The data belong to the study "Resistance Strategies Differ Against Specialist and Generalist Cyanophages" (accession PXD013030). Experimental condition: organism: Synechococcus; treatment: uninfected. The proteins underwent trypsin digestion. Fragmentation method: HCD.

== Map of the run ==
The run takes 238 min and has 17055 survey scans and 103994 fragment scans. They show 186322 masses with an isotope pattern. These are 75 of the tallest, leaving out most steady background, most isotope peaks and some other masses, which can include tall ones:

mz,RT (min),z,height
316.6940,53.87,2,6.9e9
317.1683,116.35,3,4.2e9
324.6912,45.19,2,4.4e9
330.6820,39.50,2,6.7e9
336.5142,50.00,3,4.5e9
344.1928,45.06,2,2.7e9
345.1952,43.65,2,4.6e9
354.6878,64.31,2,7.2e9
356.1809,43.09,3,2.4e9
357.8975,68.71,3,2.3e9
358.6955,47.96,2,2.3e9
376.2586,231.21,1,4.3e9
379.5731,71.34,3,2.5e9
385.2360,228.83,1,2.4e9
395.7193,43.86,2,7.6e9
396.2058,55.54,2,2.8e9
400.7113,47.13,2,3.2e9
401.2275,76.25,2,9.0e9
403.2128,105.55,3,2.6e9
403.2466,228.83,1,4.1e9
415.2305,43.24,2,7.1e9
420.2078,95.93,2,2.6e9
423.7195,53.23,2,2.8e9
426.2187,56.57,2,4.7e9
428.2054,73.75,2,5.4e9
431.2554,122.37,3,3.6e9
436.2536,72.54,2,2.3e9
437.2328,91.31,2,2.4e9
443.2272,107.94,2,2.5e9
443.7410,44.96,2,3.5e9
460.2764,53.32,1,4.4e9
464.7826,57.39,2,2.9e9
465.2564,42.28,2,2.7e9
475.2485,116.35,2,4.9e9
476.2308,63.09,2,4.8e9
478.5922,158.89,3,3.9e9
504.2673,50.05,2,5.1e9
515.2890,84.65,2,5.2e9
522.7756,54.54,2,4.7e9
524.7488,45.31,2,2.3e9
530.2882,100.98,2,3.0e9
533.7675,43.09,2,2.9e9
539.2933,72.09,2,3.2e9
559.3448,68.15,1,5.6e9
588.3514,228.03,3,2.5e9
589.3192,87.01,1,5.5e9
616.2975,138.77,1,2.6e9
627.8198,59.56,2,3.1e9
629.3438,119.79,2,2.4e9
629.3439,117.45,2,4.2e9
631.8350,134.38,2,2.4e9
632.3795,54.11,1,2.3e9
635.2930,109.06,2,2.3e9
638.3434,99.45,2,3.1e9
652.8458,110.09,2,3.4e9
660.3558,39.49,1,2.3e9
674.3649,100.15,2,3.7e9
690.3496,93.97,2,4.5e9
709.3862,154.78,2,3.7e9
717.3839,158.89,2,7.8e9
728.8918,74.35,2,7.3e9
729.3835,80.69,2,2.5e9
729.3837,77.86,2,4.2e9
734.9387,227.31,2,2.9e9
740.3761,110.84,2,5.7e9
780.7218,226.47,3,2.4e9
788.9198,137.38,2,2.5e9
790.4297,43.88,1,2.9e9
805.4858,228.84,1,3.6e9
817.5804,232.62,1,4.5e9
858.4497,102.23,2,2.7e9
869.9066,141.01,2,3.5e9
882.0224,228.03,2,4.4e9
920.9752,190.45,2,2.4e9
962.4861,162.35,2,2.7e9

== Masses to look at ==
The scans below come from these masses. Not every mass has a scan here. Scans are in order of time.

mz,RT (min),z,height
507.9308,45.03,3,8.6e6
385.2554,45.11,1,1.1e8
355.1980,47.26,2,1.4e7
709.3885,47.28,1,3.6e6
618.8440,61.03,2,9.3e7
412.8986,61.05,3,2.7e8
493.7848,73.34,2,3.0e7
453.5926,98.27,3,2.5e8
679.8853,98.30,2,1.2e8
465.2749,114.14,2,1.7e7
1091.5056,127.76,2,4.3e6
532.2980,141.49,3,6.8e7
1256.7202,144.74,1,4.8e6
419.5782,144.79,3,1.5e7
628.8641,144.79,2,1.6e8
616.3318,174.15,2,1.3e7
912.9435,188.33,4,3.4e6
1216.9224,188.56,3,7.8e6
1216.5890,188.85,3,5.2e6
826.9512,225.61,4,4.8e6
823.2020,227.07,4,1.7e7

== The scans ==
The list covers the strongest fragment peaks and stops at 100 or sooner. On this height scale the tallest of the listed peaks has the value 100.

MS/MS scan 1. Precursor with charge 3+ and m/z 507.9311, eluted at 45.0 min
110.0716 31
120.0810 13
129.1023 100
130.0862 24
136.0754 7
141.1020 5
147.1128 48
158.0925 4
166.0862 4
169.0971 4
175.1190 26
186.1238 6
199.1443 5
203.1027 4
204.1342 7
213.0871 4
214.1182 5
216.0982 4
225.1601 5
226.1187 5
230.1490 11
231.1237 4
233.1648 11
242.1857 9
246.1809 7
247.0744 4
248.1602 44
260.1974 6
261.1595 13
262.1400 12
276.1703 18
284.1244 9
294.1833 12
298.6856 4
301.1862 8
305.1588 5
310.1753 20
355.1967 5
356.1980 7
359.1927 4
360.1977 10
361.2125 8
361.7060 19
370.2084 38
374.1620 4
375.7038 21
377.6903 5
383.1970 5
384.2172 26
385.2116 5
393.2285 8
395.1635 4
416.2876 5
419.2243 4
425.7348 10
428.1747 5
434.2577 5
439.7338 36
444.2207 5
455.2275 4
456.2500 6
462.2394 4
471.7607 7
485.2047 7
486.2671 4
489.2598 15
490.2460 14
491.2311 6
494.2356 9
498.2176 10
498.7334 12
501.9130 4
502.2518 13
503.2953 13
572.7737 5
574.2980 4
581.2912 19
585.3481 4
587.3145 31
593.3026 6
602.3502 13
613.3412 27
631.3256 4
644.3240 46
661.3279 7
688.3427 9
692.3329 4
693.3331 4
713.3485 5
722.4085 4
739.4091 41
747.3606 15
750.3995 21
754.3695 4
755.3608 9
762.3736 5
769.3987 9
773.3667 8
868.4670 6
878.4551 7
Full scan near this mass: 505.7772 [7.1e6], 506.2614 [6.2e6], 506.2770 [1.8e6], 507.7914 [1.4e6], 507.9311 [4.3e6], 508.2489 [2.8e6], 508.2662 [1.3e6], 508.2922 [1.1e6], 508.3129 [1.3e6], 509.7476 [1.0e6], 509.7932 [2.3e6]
Top candidate: RIAAGSGHQPADVDK - 0.90
Labelled peaks: 110.0716 is imm H, 129.1023 is y1-H2O, 130.0862 is y1-NH3, 147.1128 is y1, 216.0982 is internal AGS, 262.1400 is y2, 284.1244 is internal PAD, 375.7038 is b8++, 377.6903 is y7-H2O++, 439.7338 is b9++, 455.2275 is y8++, 498.2176 is internal PADVD, 502.2518 is precursor-NH3+++, 572.7737 is b12-NH3++, 581.2912 is b12++, 585.3481 is a7, 613.3412 is b7, 644.3240 is y6, 688.3427 is b14++, 722.4085 is a8, 750.3995 is b8, 754.3695 is y7-H2O, 755.3608 is y7-NH3, 878.4551 is b9

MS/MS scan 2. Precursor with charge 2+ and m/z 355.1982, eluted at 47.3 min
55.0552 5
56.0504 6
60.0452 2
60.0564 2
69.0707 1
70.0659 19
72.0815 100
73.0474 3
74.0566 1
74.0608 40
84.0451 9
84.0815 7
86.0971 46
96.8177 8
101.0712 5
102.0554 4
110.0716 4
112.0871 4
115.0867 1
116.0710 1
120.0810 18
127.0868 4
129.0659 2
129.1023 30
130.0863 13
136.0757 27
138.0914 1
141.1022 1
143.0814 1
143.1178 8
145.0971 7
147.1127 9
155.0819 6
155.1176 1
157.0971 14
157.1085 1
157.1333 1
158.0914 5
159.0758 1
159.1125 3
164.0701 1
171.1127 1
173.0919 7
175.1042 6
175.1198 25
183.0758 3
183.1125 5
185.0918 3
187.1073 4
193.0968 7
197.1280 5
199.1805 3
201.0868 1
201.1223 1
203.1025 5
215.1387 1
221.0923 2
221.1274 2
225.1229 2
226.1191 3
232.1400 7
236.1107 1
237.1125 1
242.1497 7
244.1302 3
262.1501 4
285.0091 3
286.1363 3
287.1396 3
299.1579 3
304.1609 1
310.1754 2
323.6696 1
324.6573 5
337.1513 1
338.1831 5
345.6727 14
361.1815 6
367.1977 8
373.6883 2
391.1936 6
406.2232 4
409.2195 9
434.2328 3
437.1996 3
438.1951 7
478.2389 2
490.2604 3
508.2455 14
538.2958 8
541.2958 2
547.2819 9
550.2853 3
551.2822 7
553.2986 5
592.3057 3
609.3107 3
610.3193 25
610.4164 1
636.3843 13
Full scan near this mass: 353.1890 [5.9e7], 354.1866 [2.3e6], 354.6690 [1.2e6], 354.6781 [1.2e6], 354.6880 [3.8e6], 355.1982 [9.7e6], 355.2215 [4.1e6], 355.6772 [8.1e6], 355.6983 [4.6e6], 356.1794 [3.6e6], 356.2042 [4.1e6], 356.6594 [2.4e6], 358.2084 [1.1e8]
Top candidate: VGSVGYK - 0.85
Labelled peaks: 60.0452 is imm S, 72.0815 is imm V, 84.0815 is imm K-NH3, 129.1023 is a2, 130.0863 is y1-NH3, 136.0757 is imm Y, 147.1127 is y1, 157.0971 is b2, 225.1229 is y4-NH3++, 226.1191 is b3-H2O, 244.1302 is b3, 310.1754 is y2, 367.1977 is y3, 553.2986 is y5, 592.3057 is y6-H2O, 610.3193 is y6

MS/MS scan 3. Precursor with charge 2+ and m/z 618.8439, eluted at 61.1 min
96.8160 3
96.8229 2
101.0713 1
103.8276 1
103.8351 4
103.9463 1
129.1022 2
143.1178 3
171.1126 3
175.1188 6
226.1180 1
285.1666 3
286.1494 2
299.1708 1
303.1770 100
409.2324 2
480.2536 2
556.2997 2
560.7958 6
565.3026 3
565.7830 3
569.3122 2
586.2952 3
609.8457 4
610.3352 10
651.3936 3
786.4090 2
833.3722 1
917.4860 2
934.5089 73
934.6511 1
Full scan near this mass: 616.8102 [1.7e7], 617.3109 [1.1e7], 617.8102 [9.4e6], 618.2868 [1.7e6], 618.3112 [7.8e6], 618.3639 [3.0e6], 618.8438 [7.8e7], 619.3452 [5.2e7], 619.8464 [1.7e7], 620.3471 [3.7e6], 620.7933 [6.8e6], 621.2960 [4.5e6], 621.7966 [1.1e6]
Top candidate: VPQLGRPADQR - 0.90
Labelled peaks: 101.0713 is imm Q, 143.1178 is internal LG-CO, 171.1126 is internal LG, 175.1188 is y1, 226.1180 is internal PQ, 285.1666 is y2-H2O, 286.1494 is y2-NH3, 299.1708 is internal QLG, 303.1770 is y2, 560.7958 is y10-NH3++, 569.3122 is y10++, 586.2952 is y5, 610.3352 is precursor-NH3++, 651.3936 is b6, 917.4860 is b9-NH3, 934.5089 is b9

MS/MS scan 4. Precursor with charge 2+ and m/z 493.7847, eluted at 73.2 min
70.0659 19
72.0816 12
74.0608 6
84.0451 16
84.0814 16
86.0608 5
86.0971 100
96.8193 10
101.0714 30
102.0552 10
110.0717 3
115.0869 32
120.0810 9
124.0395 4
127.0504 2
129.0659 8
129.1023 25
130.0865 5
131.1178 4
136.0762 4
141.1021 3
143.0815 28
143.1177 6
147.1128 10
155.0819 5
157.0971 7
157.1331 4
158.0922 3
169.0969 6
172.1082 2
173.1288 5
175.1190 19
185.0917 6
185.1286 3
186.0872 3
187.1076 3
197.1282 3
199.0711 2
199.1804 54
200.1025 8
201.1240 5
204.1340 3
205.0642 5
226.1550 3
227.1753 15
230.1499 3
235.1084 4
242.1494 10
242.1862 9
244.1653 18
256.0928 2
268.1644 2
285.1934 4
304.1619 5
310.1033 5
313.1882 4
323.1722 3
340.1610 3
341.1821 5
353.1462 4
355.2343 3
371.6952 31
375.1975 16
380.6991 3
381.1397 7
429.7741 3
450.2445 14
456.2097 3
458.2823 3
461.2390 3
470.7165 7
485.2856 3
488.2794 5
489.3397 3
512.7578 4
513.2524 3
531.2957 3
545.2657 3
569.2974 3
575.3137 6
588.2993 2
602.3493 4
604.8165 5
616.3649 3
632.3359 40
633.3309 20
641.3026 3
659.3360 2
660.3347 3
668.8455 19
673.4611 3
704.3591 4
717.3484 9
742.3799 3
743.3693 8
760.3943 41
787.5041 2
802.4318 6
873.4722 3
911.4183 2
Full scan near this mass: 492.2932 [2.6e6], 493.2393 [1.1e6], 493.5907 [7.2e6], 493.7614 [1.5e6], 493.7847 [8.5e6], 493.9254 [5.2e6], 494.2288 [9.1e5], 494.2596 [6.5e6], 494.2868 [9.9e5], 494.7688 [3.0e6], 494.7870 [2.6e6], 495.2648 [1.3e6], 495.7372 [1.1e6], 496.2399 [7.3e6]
Top candidate: LLQGSIAER - 0.99
Labelled peaks: 84.0451 is imm E-H2O, 86.0971 is imm L/I, 101.0714 is imm Q, 102.0552 is imm E, 158.0922 is y1-NH3, 175.1190 is y1, 199.1804 is a2, 227.1753 is b2, 304.1619 is y2, 355.2343 is b3, 371.6952 is y7-H2O++, 375.1975 is y3, 380.6991 is y7++, 488.2794 is y4, 575.3137 is y5, 632.3359 is y6, 742.3799 is y7-H2O, 743.3693 is y7-NH3, 760.3943 is y7, 873.4722 is y8

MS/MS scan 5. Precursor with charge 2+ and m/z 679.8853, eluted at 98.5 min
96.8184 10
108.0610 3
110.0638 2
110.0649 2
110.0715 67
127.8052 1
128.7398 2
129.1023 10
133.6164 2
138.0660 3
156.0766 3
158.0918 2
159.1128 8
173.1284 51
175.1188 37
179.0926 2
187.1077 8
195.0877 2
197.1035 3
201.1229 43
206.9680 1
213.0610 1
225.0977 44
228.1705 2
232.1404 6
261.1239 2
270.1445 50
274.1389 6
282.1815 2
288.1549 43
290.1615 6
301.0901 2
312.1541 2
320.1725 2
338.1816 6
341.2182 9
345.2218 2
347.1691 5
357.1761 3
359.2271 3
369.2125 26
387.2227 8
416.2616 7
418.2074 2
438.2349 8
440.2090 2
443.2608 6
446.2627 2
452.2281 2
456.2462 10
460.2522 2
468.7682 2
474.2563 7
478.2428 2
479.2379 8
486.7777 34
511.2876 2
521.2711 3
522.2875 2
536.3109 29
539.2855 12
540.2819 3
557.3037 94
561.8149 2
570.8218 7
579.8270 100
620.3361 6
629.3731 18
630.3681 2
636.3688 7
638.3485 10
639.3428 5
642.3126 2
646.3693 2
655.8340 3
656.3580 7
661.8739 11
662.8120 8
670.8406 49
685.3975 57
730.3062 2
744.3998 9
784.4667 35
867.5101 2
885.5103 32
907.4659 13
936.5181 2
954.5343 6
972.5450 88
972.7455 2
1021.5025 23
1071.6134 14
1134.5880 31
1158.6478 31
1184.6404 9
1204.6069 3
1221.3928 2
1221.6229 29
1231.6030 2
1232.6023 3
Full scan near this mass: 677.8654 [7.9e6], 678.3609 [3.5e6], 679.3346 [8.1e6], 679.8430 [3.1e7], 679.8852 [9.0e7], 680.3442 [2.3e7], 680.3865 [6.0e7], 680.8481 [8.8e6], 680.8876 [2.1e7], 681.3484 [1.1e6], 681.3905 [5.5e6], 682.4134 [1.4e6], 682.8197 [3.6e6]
Top candidate: SLSVSTVKPLGDR - 0.99
Labelled peaks: 158.0918 is y1-NH3, 159.1128 is internal SV-CO, 173.1284 is a2, 175.1188 is y1, 187.1077 is internal SV, 201.1229 is b2, 228.1705 is internal VK, 270.1445 is b3-H2O, 274.1389 is internal SVS, 288.1549 is b3, 347.1691 is y3, 359.2271 is a4, 369.2125 is b4-H2O, 387.2227 is b4, 443.2608 is y8++, 446.2627 is a5, 456.2462 is b5-H2O, 460.2522 is y4, 474.2563 is b5, 486.7777 is y9++, 536.3109 is y10++, 540.2819 is y5-NH3, 557.3037 is y5, 570.8218 is y11-H2O++, 579.8270 is y11++, 636.3688 is y12++, 656.3580 is b7-H2O, 685.3975 is y6, 784.4667 is y7, 867.5101 is y8-H2O, 885.5103 is y8, 954.5343 is y9-H2O, 972.5450 is y9, 1071.6134 is y10, 1158.6478 is y11, 1184.6404 is b12

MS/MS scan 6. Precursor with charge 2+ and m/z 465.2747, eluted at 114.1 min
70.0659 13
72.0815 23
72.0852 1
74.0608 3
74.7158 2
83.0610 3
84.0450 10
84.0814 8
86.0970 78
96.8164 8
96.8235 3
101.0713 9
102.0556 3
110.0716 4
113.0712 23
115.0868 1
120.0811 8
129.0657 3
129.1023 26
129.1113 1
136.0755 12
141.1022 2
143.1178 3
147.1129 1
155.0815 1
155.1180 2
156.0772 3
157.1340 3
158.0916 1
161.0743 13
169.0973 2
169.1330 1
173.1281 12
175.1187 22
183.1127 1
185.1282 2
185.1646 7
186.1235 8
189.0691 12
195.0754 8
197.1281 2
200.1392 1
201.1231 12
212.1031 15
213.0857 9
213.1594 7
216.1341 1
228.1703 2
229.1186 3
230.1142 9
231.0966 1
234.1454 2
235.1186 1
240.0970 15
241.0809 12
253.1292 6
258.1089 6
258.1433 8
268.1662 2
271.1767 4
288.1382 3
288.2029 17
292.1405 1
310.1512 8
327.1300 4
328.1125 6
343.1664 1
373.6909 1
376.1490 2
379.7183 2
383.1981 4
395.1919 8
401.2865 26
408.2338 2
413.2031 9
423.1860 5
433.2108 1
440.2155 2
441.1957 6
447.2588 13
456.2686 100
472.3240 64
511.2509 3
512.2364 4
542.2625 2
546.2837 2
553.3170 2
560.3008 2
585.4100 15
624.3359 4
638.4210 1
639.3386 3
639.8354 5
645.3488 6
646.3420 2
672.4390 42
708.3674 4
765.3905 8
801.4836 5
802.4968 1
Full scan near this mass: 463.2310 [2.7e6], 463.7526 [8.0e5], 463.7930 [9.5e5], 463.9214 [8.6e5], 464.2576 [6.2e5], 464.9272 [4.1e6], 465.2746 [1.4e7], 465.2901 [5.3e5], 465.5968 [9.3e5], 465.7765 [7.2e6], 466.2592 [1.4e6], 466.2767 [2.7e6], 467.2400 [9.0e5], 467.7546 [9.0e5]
Top candidate: QESLALLR - 0.99
Labelled peaks: 84.0450 is imm E-H2O, 86.0970 is imm L/I, 101.0713 is a1, 102.0556 is imm E, 157.1340 is internal LA-CO, 158.0916 is y1-NH3, 173.1281 is internal SL-CO, 175.1187 is y1, 183.1127 is internal SL-H2O, 185.1282 is internal LA, 201.1231 is internal SL, 230.1142 is a2, 240.0970 is b2-H2O, 241.0809 is b2-NH3, 258.1089 is b2, 271.1767 is y2-NH3, 288.2029 is y2, 327.1300 is b3-H2O, 328.1125 is b3-NH3, 401.2865 is y3, 440.2155 is b4-H2O, 441.1957 is b4-NH3, 456.2686 is precursor-H2O++, 472.3240 is y4, 511.2509 is b5-H2O, 512.2364 is b5-NH3, 585.4100 is y5, 624.3359 is b6-H2O, 672.4390 is y6, 801.4836 is y7

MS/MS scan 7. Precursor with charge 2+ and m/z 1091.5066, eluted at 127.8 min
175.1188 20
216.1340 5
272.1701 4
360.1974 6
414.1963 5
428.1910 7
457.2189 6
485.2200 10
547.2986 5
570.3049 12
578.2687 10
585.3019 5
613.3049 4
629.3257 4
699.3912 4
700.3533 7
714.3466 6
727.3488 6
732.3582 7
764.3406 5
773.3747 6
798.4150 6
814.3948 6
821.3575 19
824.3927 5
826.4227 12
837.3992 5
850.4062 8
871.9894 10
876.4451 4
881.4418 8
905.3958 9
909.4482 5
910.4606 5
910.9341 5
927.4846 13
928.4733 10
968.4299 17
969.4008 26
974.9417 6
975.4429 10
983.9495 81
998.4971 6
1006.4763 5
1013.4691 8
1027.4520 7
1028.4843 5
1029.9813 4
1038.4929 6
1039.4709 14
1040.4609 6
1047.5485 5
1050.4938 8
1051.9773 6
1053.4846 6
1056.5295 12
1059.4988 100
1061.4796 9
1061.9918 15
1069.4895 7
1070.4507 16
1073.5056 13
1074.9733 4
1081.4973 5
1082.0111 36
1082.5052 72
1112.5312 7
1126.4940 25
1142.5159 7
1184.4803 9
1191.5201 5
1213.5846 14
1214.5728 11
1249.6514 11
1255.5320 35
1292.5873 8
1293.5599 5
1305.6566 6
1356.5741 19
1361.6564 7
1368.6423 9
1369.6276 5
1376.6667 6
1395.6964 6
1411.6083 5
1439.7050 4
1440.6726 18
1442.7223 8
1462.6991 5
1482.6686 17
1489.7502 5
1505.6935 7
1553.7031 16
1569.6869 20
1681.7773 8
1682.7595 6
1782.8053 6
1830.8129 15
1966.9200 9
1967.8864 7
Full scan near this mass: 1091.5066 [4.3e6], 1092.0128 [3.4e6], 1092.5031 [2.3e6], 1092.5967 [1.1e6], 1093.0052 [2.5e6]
Top candidate: SKPSTQANLESAFGGESMANR - 0.90
Labelled peaks: 175.1188 is y1, 216.1340 is b2, 360.1974 is y3, 414.1963 is internal PSTQ, 578.2687 is y5, 629.3257 is b6, 700.3533 is b7, 764.3406 is y7, 814.3948 is b8, 821.3575 is y8, 837.3992 is b17-H2O++, 910.4606 is b9-NH3, 927.4846 is b9, 968.4299 is y9, 974.9417 is y19-H2O++, 975.4429 is y19-NH3++, 983.9495 is y19++, 1039.4709 is y10, 1056.5295 is b10, 1082.5052 is precursor-H2O++, 1126.4940 is y11, 1255.5320 is y12, 1361.6564 is b13, 1368.6423 is y13, 1482.6686 is y14, 1553.7031 is y15, 1681.7773 is y16, 1782.8053 is y17, 1966.9200 is y19

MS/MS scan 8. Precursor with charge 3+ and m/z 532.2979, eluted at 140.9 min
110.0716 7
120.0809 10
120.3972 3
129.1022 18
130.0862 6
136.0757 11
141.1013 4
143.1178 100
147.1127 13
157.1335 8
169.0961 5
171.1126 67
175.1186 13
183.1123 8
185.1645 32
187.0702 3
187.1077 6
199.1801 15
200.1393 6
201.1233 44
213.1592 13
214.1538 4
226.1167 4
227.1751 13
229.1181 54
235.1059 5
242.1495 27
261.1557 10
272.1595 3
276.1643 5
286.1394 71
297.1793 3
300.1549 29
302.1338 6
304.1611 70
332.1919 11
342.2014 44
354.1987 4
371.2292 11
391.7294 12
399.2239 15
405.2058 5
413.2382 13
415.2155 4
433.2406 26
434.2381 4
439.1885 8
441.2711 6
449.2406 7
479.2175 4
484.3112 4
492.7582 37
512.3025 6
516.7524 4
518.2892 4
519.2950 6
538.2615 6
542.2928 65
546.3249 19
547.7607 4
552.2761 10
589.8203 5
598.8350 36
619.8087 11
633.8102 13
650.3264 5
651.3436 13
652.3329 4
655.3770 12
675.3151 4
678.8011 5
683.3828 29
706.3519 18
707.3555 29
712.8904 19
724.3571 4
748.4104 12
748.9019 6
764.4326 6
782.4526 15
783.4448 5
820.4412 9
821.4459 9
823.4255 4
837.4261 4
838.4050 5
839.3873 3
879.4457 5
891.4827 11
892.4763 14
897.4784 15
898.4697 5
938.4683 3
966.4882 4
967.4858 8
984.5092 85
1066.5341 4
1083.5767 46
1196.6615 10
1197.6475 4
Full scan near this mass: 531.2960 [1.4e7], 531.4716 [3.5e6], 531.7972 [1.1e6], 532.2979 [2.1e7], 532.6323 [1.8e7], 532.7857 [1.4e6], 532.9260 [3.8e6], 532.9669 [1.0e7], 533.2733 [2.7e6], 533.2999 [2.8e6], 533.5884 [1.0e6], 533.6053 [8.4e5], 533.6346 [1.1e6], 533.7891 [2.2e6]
Top candidate: VADLLVSDVHITANK - 0.99
Labelled peaks: 110.0716 is imm H, 129.1022 is y1-H2O, 130.0862 is y1-NH3, 143.1178 is a2, 147.1127 is y1, 169.0961 is internal VS-H2O, 171.1126 is b2, 185.1645 is internal LV-CO, 187.0702 is internal AD, 187.1077 is internal VS, 199.1801 is internal LL-CO, 201.1233 is internal DL-CO, 213.1592 is internal LV, 227.1751 is internal LL, 229.1181 is internal DL, 261.1557 is y2, 286.1394 is b3, 300.1549 is internal ADL, 302.1338 is internal VSD, 332.1919 is y3, 342.2014 is internal DLL, 371.2292 is a4, 391.7294 is y7++, 399.2239 is b4, 413.2382 is internal ADLL, 415.2155 is internal LVSD, 433.2406 is y4, 441.2711 is internal DLLV, 449.2406 is y8++, 484.3112 is a5, 492.7582 is y9++, 512.3025 is b5, 542.2928 is y10++, 546.3249 is y5, 598.8350 is y11++, 655.3770 is y12++, 683.3828 is y6, 712.8904 is y13++, 748.4104 is y14++, 782.4526 is y7, 897.4784 is y8, 967.4858 is y9-NH3, 984.5092 is y9, 1083.5767 is y10, 1196.6615 is y11

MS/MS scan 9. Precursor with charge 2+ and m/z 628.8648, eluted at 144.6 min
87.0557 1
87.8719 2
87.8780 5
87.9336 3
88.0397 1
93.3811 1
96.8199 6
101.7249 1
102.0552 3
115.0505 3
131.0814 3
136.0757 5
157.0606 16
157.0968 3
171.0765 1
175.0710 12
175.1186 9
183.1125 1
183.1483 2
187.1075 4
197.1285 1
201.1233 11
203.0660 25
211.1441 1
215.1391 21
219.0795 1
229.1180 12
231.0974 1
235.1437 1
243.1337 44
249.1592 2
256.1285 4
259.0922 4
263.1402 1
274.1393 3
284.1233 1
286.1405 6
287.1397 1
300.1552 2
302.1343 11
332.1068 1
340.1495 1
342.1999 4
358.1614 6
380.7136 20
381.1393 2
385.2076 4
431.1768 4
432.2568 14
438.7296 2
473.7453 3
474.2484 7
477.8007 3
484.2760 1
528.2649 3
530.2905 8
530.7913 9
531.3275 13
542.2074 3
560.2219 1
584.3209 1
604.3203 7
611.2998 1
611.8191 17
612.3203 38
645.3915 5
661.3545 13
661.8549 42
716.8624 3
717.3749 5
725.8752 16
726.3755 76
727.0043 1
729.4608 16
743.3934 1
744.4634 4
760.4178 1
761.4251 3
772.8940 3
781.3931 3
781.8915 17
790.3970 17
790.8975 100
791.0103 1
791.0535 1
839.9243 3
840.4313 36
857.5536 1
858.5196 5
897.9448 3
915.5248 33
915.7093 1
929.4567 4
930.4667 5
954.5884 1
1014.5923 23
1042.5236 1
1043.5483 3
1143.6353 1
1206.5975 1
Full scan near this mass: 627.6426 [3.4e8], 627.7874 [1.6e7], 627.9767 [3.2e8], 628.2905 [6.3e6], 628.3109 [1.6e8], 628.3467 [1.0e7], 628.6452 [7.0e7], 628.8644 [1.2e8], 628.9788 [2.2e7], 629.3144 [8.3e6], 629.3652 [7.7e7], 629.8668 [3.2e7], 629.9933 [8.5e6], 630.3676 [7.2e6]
Top candidate: LEVGEVVVGTVR - 0.99
Labelled peaks: 102.0552 is imm E, 175.1186 is y1, 215.1391 is a2, 243.1337 is b2, 286.1405 is internal EVG, 342.1999 is b3, 385.2076 is internal VGEV, 432.2568 is y4, 528.2649 is b5, 531.3275 is y5, 729.4608 is y7, 915.5248 is y9, 1014.5923 is y10, 1143.6353 is y11
Probable co-eluting peptide: SDVEEVYLADRPANFR/3 at m/z 627.64, with 203.0660 is b2, 302.1343 is b3, 431.1768 is b4, 560.2219 is b5, 604.3203 is y5, 760.4178 is y6

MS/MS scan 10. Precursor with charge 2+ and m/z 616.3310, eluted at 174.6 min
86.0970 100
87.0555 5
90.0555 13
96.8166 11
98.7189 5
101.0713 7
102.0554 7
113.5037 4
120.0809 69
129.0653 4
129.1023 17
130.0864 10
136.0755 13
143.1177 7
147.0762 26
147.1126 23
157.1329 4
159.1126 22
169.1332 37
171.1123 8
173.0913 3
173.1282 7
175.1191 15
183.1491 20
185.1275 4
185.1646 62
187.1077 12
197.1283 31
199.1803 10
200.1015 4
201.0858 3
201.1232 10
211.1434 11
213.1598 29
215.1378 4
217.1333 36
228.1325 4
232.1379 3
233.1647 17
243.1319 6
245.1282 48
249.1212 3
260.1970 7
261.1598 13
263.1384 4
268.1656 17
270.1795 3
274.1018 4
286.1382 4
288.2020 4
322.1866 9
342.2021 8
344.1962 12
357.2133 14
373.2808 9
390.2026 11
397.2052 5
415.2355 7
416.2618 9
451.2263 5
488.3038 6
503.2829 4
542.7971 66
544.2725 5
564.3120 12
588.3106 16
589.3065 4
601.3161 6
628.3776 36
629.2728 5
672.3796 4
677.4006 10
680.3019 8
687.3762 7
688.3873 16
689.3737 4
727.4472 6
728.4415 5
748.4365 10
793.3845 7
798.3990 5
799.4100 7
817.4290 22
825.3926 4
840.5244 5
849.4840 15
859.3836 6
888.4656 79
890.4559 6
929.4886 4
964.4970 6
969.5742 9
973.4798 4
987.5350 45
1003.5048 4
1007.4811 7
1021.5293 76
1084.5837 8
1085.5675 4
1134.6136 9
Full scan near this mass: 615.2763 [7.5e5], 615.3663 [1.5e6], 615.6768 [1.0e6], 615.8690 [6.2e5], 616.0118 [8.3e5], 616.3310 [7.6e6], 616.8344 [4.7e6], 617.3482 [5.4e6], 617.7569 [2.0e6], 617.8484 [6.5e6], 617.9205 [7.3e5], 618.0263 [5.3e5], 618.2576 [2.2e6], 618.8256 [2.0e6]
Top candidate: FPVAEAEDLLK - 0.99
Labelled peaks: 86.0970 is imm L/I, 102.0554 is imm E, 120.0809 is imm F, 129.1023 is y1-H2O, 130.0864 is y1-NH3, 143.1177 is internal VA-CO, 147.1126 is y1, 169.1332 is internal PV-CO, 171.1123 is internal VA, 173.0913 is internal AE-CO, 197.1283 is internal PV, 201.0858 is internal AE, 217.1333 is a2, 245.1282 is b2, 260.1970 is y2, 268.1656 is internal PVA, 342.2021 is internal DLL, 344.1962 is b3, 373.2808 is y3, 397.2052 is internal PVAE, 415.2355 is b4, 488.3038 is y4, 542.7971 is y10++, 544.2725 is b5, 688.3873 is y6, 817.4290 is y7, 859.3836 is b8, 888.4656 is y8, 987.5350 is y9, 1084.5837 is y10

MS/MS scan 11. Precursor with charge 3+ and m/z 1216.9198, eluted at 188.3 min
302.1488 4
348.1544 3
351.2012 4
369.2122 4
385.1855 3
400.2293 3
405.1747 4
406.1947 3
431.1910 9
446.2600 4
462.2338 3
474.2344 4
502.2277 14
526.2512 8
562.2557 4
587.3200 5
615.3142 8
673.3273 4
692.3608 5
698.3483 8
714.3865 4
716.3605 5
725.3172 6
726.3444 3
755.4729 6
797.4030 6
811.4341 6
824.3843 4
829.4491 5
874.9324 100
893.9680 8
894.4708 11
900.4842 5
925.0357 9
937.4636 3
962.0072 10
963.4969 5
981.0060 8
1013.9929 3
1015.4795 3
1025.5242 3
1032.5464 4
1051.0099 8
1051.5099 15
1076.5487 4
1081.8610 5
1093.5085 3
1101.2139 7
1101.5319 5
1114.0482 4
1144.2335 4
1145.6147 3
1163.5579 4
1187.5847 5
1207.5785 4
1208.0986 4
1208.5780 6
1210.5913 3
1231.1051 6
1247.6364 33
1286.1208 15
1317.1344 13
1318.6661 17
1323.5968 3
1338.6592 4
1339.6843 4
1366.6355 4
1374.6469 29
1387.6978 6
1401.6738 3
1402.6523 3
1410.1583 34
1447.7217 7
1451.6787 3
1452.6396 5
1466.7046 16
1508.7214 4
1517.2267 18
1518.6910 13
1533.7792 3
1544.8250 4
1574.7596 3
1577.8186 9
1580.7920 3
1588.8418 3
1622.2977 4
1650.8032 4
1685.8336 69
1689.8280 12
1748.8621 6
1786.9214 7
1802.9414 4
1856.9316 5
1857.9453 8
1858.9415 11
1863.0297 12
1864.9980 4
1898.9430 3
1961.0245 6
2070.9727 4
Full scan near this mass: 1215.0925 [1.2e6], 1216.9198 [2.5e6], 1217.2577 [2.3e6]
Top candidate: FAEGPITLAN[Deamidated]GDSFSLTSRPVSC[Carbamidomethyl]NQSIATVTYDK isolated at M+1 - 0.90
Labelled peaks: 348.1544 is b3, 369.2122 is internal GPIT, 405.1747 is b4, 474.2344 is a5, 502.2277 is b5, 526.2512 is y4, 587.3200 is a6, 615.3142 is b6, 698.3483 is b7-H2O, 716.3605 is b7, 797.4030 is y7, 811.4341 is b8-H2O, 829.4491 is b8, 900.4842 is b9, 1013.9929 is y18++, 1114.0482 is y20++, 1187.5847 is y21++, 1210.5913 is precursor-H2O+++, 1231.1051 is y22++, 1317.1344 is y24++, 1374.6469 is y25++, 1410.1583 is y26++, 1466.7046 is y27++, 1508.7214 is y28-NH3++, 1517.2267 is y28++, 1622.2977 is y30++, 1650.8032 is y31++

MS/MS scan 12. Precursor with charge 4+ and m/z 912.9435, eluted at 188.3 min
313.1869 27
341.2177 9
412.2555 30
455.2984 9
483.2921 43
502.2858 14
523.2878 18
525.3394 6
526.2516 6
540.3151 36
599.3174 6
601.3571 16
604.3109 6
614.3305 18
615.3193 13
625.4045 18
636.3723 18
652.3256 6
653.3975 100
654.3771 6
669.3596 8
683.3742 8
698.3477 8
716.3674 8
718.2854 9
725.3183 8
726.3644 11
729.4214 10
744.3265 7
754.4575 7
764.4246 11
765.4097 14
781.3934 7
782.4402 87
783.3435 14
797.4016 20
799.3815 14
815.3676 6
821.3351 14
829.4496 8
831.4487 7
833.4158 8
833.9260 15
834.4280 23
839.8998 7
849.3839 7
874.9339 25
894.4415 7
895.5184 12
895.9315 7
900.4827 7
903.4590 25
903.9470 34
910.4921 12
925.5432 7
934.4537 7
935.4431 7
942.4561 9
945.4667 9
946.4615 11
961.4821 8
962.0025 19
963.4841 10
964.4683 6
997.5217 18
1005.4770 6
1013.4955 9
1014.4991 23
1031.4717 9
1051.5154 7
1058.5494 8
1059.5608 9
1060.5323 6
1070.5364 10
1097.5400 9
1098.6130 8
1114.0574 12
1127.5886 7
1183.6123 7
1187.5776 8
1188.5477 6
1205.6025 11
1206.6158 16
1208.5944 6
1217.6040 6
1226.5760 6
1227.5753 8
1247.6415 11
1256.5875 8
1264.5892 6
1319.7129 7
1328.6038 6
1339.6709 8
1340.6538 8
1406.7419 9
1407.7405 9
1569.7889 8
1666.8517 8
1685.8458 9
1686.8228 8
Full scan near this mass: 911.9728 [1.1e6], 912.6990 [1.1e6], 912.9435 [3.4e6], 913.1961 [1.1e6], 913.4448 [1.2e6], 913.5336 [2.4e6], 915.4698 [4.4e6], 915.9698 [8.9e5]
Top candidate: FAEGPITLAN[Deamidated]GDSFSLTSRPVSC[Carbamidomethyl]NQSIATVTYDK isolated at M+1 - 0.85
Labelled peaks: 526.2516 is y4, 615.3193 is b6, 698.3477 is b7-H2O, 716.3674 is b7, 726.3644 is y6, 797.4016 is y7, 829.4496 is b8, 900.4827 is b9, 910.4921 is y8, 963.4841 is y17++, 997.5217 is y9, 1005.4770 is y18-NH3++, 1070.5364 is y19++, 1114.0574 is y20++, 1187.5776 is b12, 1256.5875 is b13-H2O

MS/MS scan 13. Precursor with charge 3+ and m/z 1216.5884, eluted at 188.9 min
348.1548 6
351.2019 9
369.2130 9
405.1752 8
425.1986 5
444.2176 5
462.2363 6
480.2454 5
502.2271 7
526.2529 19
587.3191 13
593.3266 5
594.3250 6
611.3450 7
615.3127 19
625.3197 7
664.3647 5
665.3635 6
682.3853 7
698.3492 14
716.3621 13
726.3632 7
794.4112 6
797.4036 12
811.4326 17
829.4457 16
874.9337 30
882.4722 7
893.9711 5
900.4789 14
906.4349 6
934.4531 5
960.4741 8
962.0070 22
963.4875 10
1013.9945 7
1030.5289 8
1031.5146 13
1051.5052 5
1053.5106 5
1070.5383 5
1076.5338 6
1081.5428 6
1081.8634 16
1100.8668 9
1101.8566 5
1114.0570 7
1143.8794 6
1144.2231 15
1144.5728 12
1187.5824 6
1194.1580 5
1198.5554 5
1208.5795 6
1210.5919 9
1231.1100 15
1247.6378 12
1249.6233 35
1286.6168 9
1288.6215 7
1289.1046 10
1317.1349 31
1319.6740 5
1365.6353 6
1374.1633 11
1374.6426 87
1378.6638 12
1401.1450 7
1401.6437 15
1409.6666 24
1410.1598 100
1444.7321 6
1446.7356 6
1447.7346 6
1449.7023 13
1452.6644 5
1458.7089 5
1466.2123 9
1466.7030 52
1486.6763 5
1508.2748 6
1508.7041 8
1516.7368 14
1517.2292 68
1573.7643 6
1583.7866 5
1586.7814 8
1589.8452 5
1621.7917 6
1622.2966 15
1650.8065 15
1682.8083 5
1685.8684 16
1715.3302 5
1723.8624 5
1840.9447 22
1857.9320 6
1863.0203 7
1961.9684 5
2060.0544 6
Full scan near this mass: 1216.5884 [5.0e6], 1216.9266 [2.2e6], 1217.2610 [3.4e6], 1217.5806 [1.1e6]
Top candidate: FAEGPITLAN[Deamidated]GDSFSLTSRPVSC[Carbamidomethyl]NQSIATVTYDK - 0.99
Labelled peaks: 348.1548 is b3, 369.2130 is internal GPIT, 405.1752 is b4, 425.1986 is y3, 502.2271 is b5, 526.2529 is y4, 587.3191 is a6, 615.3127 is b6, 625.3197 is y5, 698.3492 is b7-H2O, 716.3621 is b7, 726.3632 is y6, 797.4036 is y7, 811.4326 is b8-H2O, 829.4457 is b8, 882.4722 is b9-H2O, 900.4789 is b9, 1013.9945 is y18++, 1070.5383 is y19++, 1081.5428 is b21++, 1100.8668 is y31+++, 1114.0570 is y20++, 1187.5824 is y21++, 1210.5919 is precursor-H2O+++, 1231.1100 is y22++, 1288.6215 is y23++, 1317.1349 is y24++, 1365.6353 is y25-H2O++, 1374.6426 is y25++, 1401.1450 is y26-H2O++, 1401.6437 is y26-NH3++, 1410.1598 is y26++, 1466.7030 is y27++, 1486.6763 is y13, 1508.7041 is b15, 1517.2292 is y28++, 1573.7643 is y29++, 1621.7917 is b16, 1622.2966 is y30++, 1650.8065 is y31++, 1682.8083 is y15, 1715.3302 is y32++

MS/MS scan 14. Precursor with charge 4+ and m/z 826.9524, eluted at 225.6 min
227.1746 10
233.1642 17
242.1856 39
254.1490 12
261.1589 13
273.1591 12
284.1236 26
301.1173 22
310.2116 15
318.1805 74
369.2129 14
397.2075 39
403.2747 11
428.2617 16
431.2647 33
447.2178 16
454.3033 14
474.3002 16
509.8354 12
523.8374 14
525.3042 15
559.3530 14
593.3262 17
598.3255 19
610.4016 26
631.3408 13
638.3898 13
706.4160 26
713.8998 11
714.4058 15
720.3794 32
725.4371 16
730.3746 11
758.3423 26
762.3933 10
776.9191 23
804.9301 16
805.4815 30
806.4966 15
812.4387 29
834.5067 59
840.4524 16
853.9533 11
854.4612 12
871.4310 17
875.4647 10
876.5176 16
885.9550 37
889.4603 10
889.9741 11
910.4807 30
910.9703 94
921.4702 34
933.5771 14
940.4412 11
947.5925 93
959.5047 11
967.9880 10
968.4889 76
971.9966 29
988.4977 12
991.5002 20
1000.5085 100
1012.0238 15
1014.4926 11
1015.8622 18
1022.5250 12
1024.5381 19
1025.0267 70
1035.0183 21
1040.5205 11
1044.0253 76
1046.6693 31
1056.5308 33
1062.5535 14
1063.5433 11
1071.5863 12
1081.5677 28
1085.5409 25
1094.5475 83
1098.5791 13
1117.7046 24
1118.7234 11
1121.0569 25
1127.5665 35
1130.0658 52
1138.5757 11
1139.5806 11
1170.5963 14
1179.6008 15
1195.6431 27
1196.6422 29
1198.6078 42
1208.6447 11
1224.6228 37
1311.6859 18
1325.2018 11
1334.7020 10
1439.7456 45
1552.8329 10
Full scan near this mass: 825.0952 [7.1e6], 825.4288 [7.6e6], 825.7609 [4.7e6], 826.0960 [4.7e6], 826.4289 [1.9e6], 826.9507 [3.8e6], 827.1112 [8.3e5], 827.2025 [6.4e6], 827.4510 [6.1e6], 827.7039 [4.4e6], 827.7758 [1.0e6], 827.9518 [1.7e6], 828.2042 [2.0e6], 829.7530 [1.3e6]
Top candidate: IKPGEIPVLVATSGTAM[Oxidation]AIGALAASEDDRPPLK - 0.99
Labelled peaks: 242.1856 is b2, 254.1490 is b5-H2O++, 284.1236 is internal PGE, 310.2116 is internal IPV, 397.2075 is internal PGEI, 454.3033 is y4, 474.3002 is b9++, 523.8374 is b10++, 525.3042 is b5, 559.3530 is b11++, 593.3262 is internal PGEIPV, 610.4016 is y5, 638.3898 is b6, 720.3794 is y14++, 725.4371 is y6, 776.9191 is y15++, 812.4387 is y16++, 834.5067 is b8, 840.4524 is y7, 853.9533 is y17-CH4SO++, 854.4612 is y17-CH4SO++ 13C, 885.9550 is y17++, 921.4702 is y18++, 947.5925 is b9, 971.9966 is y19++, 991.5002 is y20-H2O++, 1000.5085 is y20++, 1012.0238 is y21-CH4SO++, 1015.8622 is b31+++, 1035.0183 is y21-H2O++, 1044.0253 is y21++, 1046.6693 is b10, 1056.5308 is y9, 1062.5535 is y22-CH4SO++, 1085.5409 is y22-H2O++, 1094.5475 is y22++, 1117.7046 is b11, 1121.0569 is y23-H2O++, 1127.5665 is y10, 1130.0658 is y23++, 1170.5963 is y24-H2O++, 1179.6008 is y24++, 1198.6078 is y11, 1311.6859 is y12, 1325.2018 is y27-H2O++, 1439.7456 is y14, 1552.8329 is y15

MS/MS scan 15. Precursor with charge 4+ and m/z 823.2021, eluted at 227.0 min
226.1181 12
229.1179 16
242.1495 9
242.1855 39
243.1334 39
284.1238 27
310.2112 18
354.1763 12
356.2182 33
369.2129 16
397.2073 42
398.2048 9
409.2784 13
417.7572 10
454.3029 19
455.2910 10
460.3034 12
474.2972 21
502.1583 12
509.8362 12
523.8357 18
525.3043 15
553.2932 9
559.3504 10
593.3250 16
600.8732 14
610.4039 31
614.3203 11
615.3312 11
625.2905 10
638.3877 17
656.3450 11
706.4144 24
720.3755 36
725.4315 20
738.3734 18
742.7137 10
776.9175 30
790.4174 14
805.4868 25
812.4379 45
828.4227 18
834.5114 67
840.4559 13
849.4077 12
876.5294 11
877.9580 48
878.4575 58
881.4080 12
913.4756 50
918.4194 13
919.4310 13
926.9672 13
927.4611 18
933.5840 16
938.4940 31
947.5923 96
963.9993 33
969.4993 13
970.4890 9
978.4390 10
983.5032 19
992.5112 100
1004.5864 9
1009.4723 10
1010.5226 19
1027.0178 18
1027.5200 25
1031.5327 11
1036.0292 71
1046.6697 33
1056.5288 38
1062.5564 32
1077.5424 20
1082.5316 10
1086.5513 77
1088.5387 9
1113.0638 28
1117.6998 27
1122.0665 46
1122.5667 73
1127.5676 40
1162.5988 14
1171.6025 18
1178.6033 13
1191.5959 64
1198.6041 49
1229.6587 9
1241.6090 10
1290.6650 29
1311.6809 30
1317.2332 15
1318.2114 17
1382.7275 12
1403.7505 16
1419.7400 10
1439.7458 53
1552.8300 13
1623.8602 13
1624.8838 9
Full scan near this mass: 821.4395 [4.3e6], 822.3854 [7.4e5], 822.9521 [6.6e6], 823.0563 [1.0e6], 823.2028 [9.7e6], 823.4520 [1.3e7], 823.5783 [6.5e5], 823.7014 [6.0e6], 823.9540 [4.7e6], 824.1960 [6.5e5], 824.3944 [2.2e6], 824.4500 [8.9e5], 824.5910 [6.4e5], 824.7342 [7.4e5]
Top candidate: IKPGEIPVLVATSGTAMAIGALAASEDDRPPLK isolated at M+1 - 0.99
Labelled peaks: 242.1495 is internal AIG, 242.1855 is b2, 243.1334 is internal EI, 284.1238 is internal PGE, 310.2112 is internal IPV, 397.2073 is internal PGEI, 409.2784 is internal PVLV, 417.7572 is b8++, 454.3029 is y4, 474.2972 is b9++, 523.8357 is b10++, 525.3043 is b5, 559.3504 is b11++, 593.3250 is internal PGEIPV, 600.8732 is b12-H2O++, 610.4039 is y5, 638.3877 is b6, 656.3450 is y12++, 720.3755 is y14++, 725.4315 is y6, 776.9175 is y15++, 812.4379 is y16++, 834.5114 is b8, 840.4559 is y7, 877.9580 is y17++, 878.4575 is y17++ 13C, 913.4756 is y18++, 947.5923 is b9, 963.9993 is y19++, 969.4993 is y8, 983.5032 is y20-H2O++, 992.5112 is y20++, 1010.5226 is b31+++, 1027.0178 is y21-H2O++, 1027.5200 is y21-NH3++, 1036.0292 is y21++, 1046.6697 is b10, 1056.5288 is y9, 1077.5424 is y22-H2O++, 1086.5513 is y22++, 1113.0638 is y23-H2O++, 1117.6998 is b11, 1122.0665 is y23++, 1122.5667 is y23++ 13C, 1127.5676 is y10, 1162.5988 is y24-H2O++, 1171.6025 is y24++, 1198.6041 is y11, 1311.6809 is y12, 1382.7275 is y13, 1439.7458 is y14, 1552.8300 is y15, 1623.8602 is y16

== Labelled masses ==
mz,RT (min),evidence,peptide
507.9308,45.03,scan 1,RIAAGSGHQPADVDK
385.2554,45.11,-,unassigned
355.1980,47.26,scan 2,VGSVGYK
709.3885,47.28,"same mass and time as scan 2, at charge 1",VGSVGYK
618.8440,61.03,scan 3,VPQLGRPADQR
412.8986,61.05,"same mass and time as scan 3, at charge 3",VPQLGRPADQR
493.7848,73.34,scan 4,LLQGSIAER
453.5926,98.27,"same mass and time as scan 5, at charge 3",SLSVSTVKPLGDR
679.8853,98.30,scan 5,SLSVSTVKPLGDR
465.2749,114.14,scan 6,QESLALLR
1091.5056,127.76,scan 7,SKPSTQANLESAFGGESMANR
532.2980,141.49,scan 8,VADLLVSDVHITANK
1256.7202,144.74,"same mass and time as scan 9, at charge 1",LEVGEVVVGTVR
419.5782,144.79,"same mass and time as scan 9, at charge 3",LEVGEVVVGTVR
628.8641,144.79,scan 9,LEVGEVVVGTVR
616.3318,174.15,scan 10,FPVAEAEDLLK
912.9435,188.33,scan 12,FAEGPITLAN[Deamidated]GDSFSLTSRPVSC[Carbamidomethyl]NQSIATVTYDK isolated at M+1
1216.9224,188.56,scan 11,FAEGPITLAN[Deamidated]GDSFSLTSRPVSC[Carbamidomethyl]NQSIATVTYDK isolated at M+1
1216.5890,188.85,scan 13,FAEGPITLAN[Deamidated]GDSFSLTSRPVSC[Carbamidomethyl]NQSIATVTYDK
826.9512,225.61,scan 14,IKPGEIPVLVATSGTAM[Oxidation]AIGALAASEDDRPPLK
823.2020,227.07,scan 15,IKPGEIPVLVATSGTAMAIGALAASEDDRPPLK isolated at M+1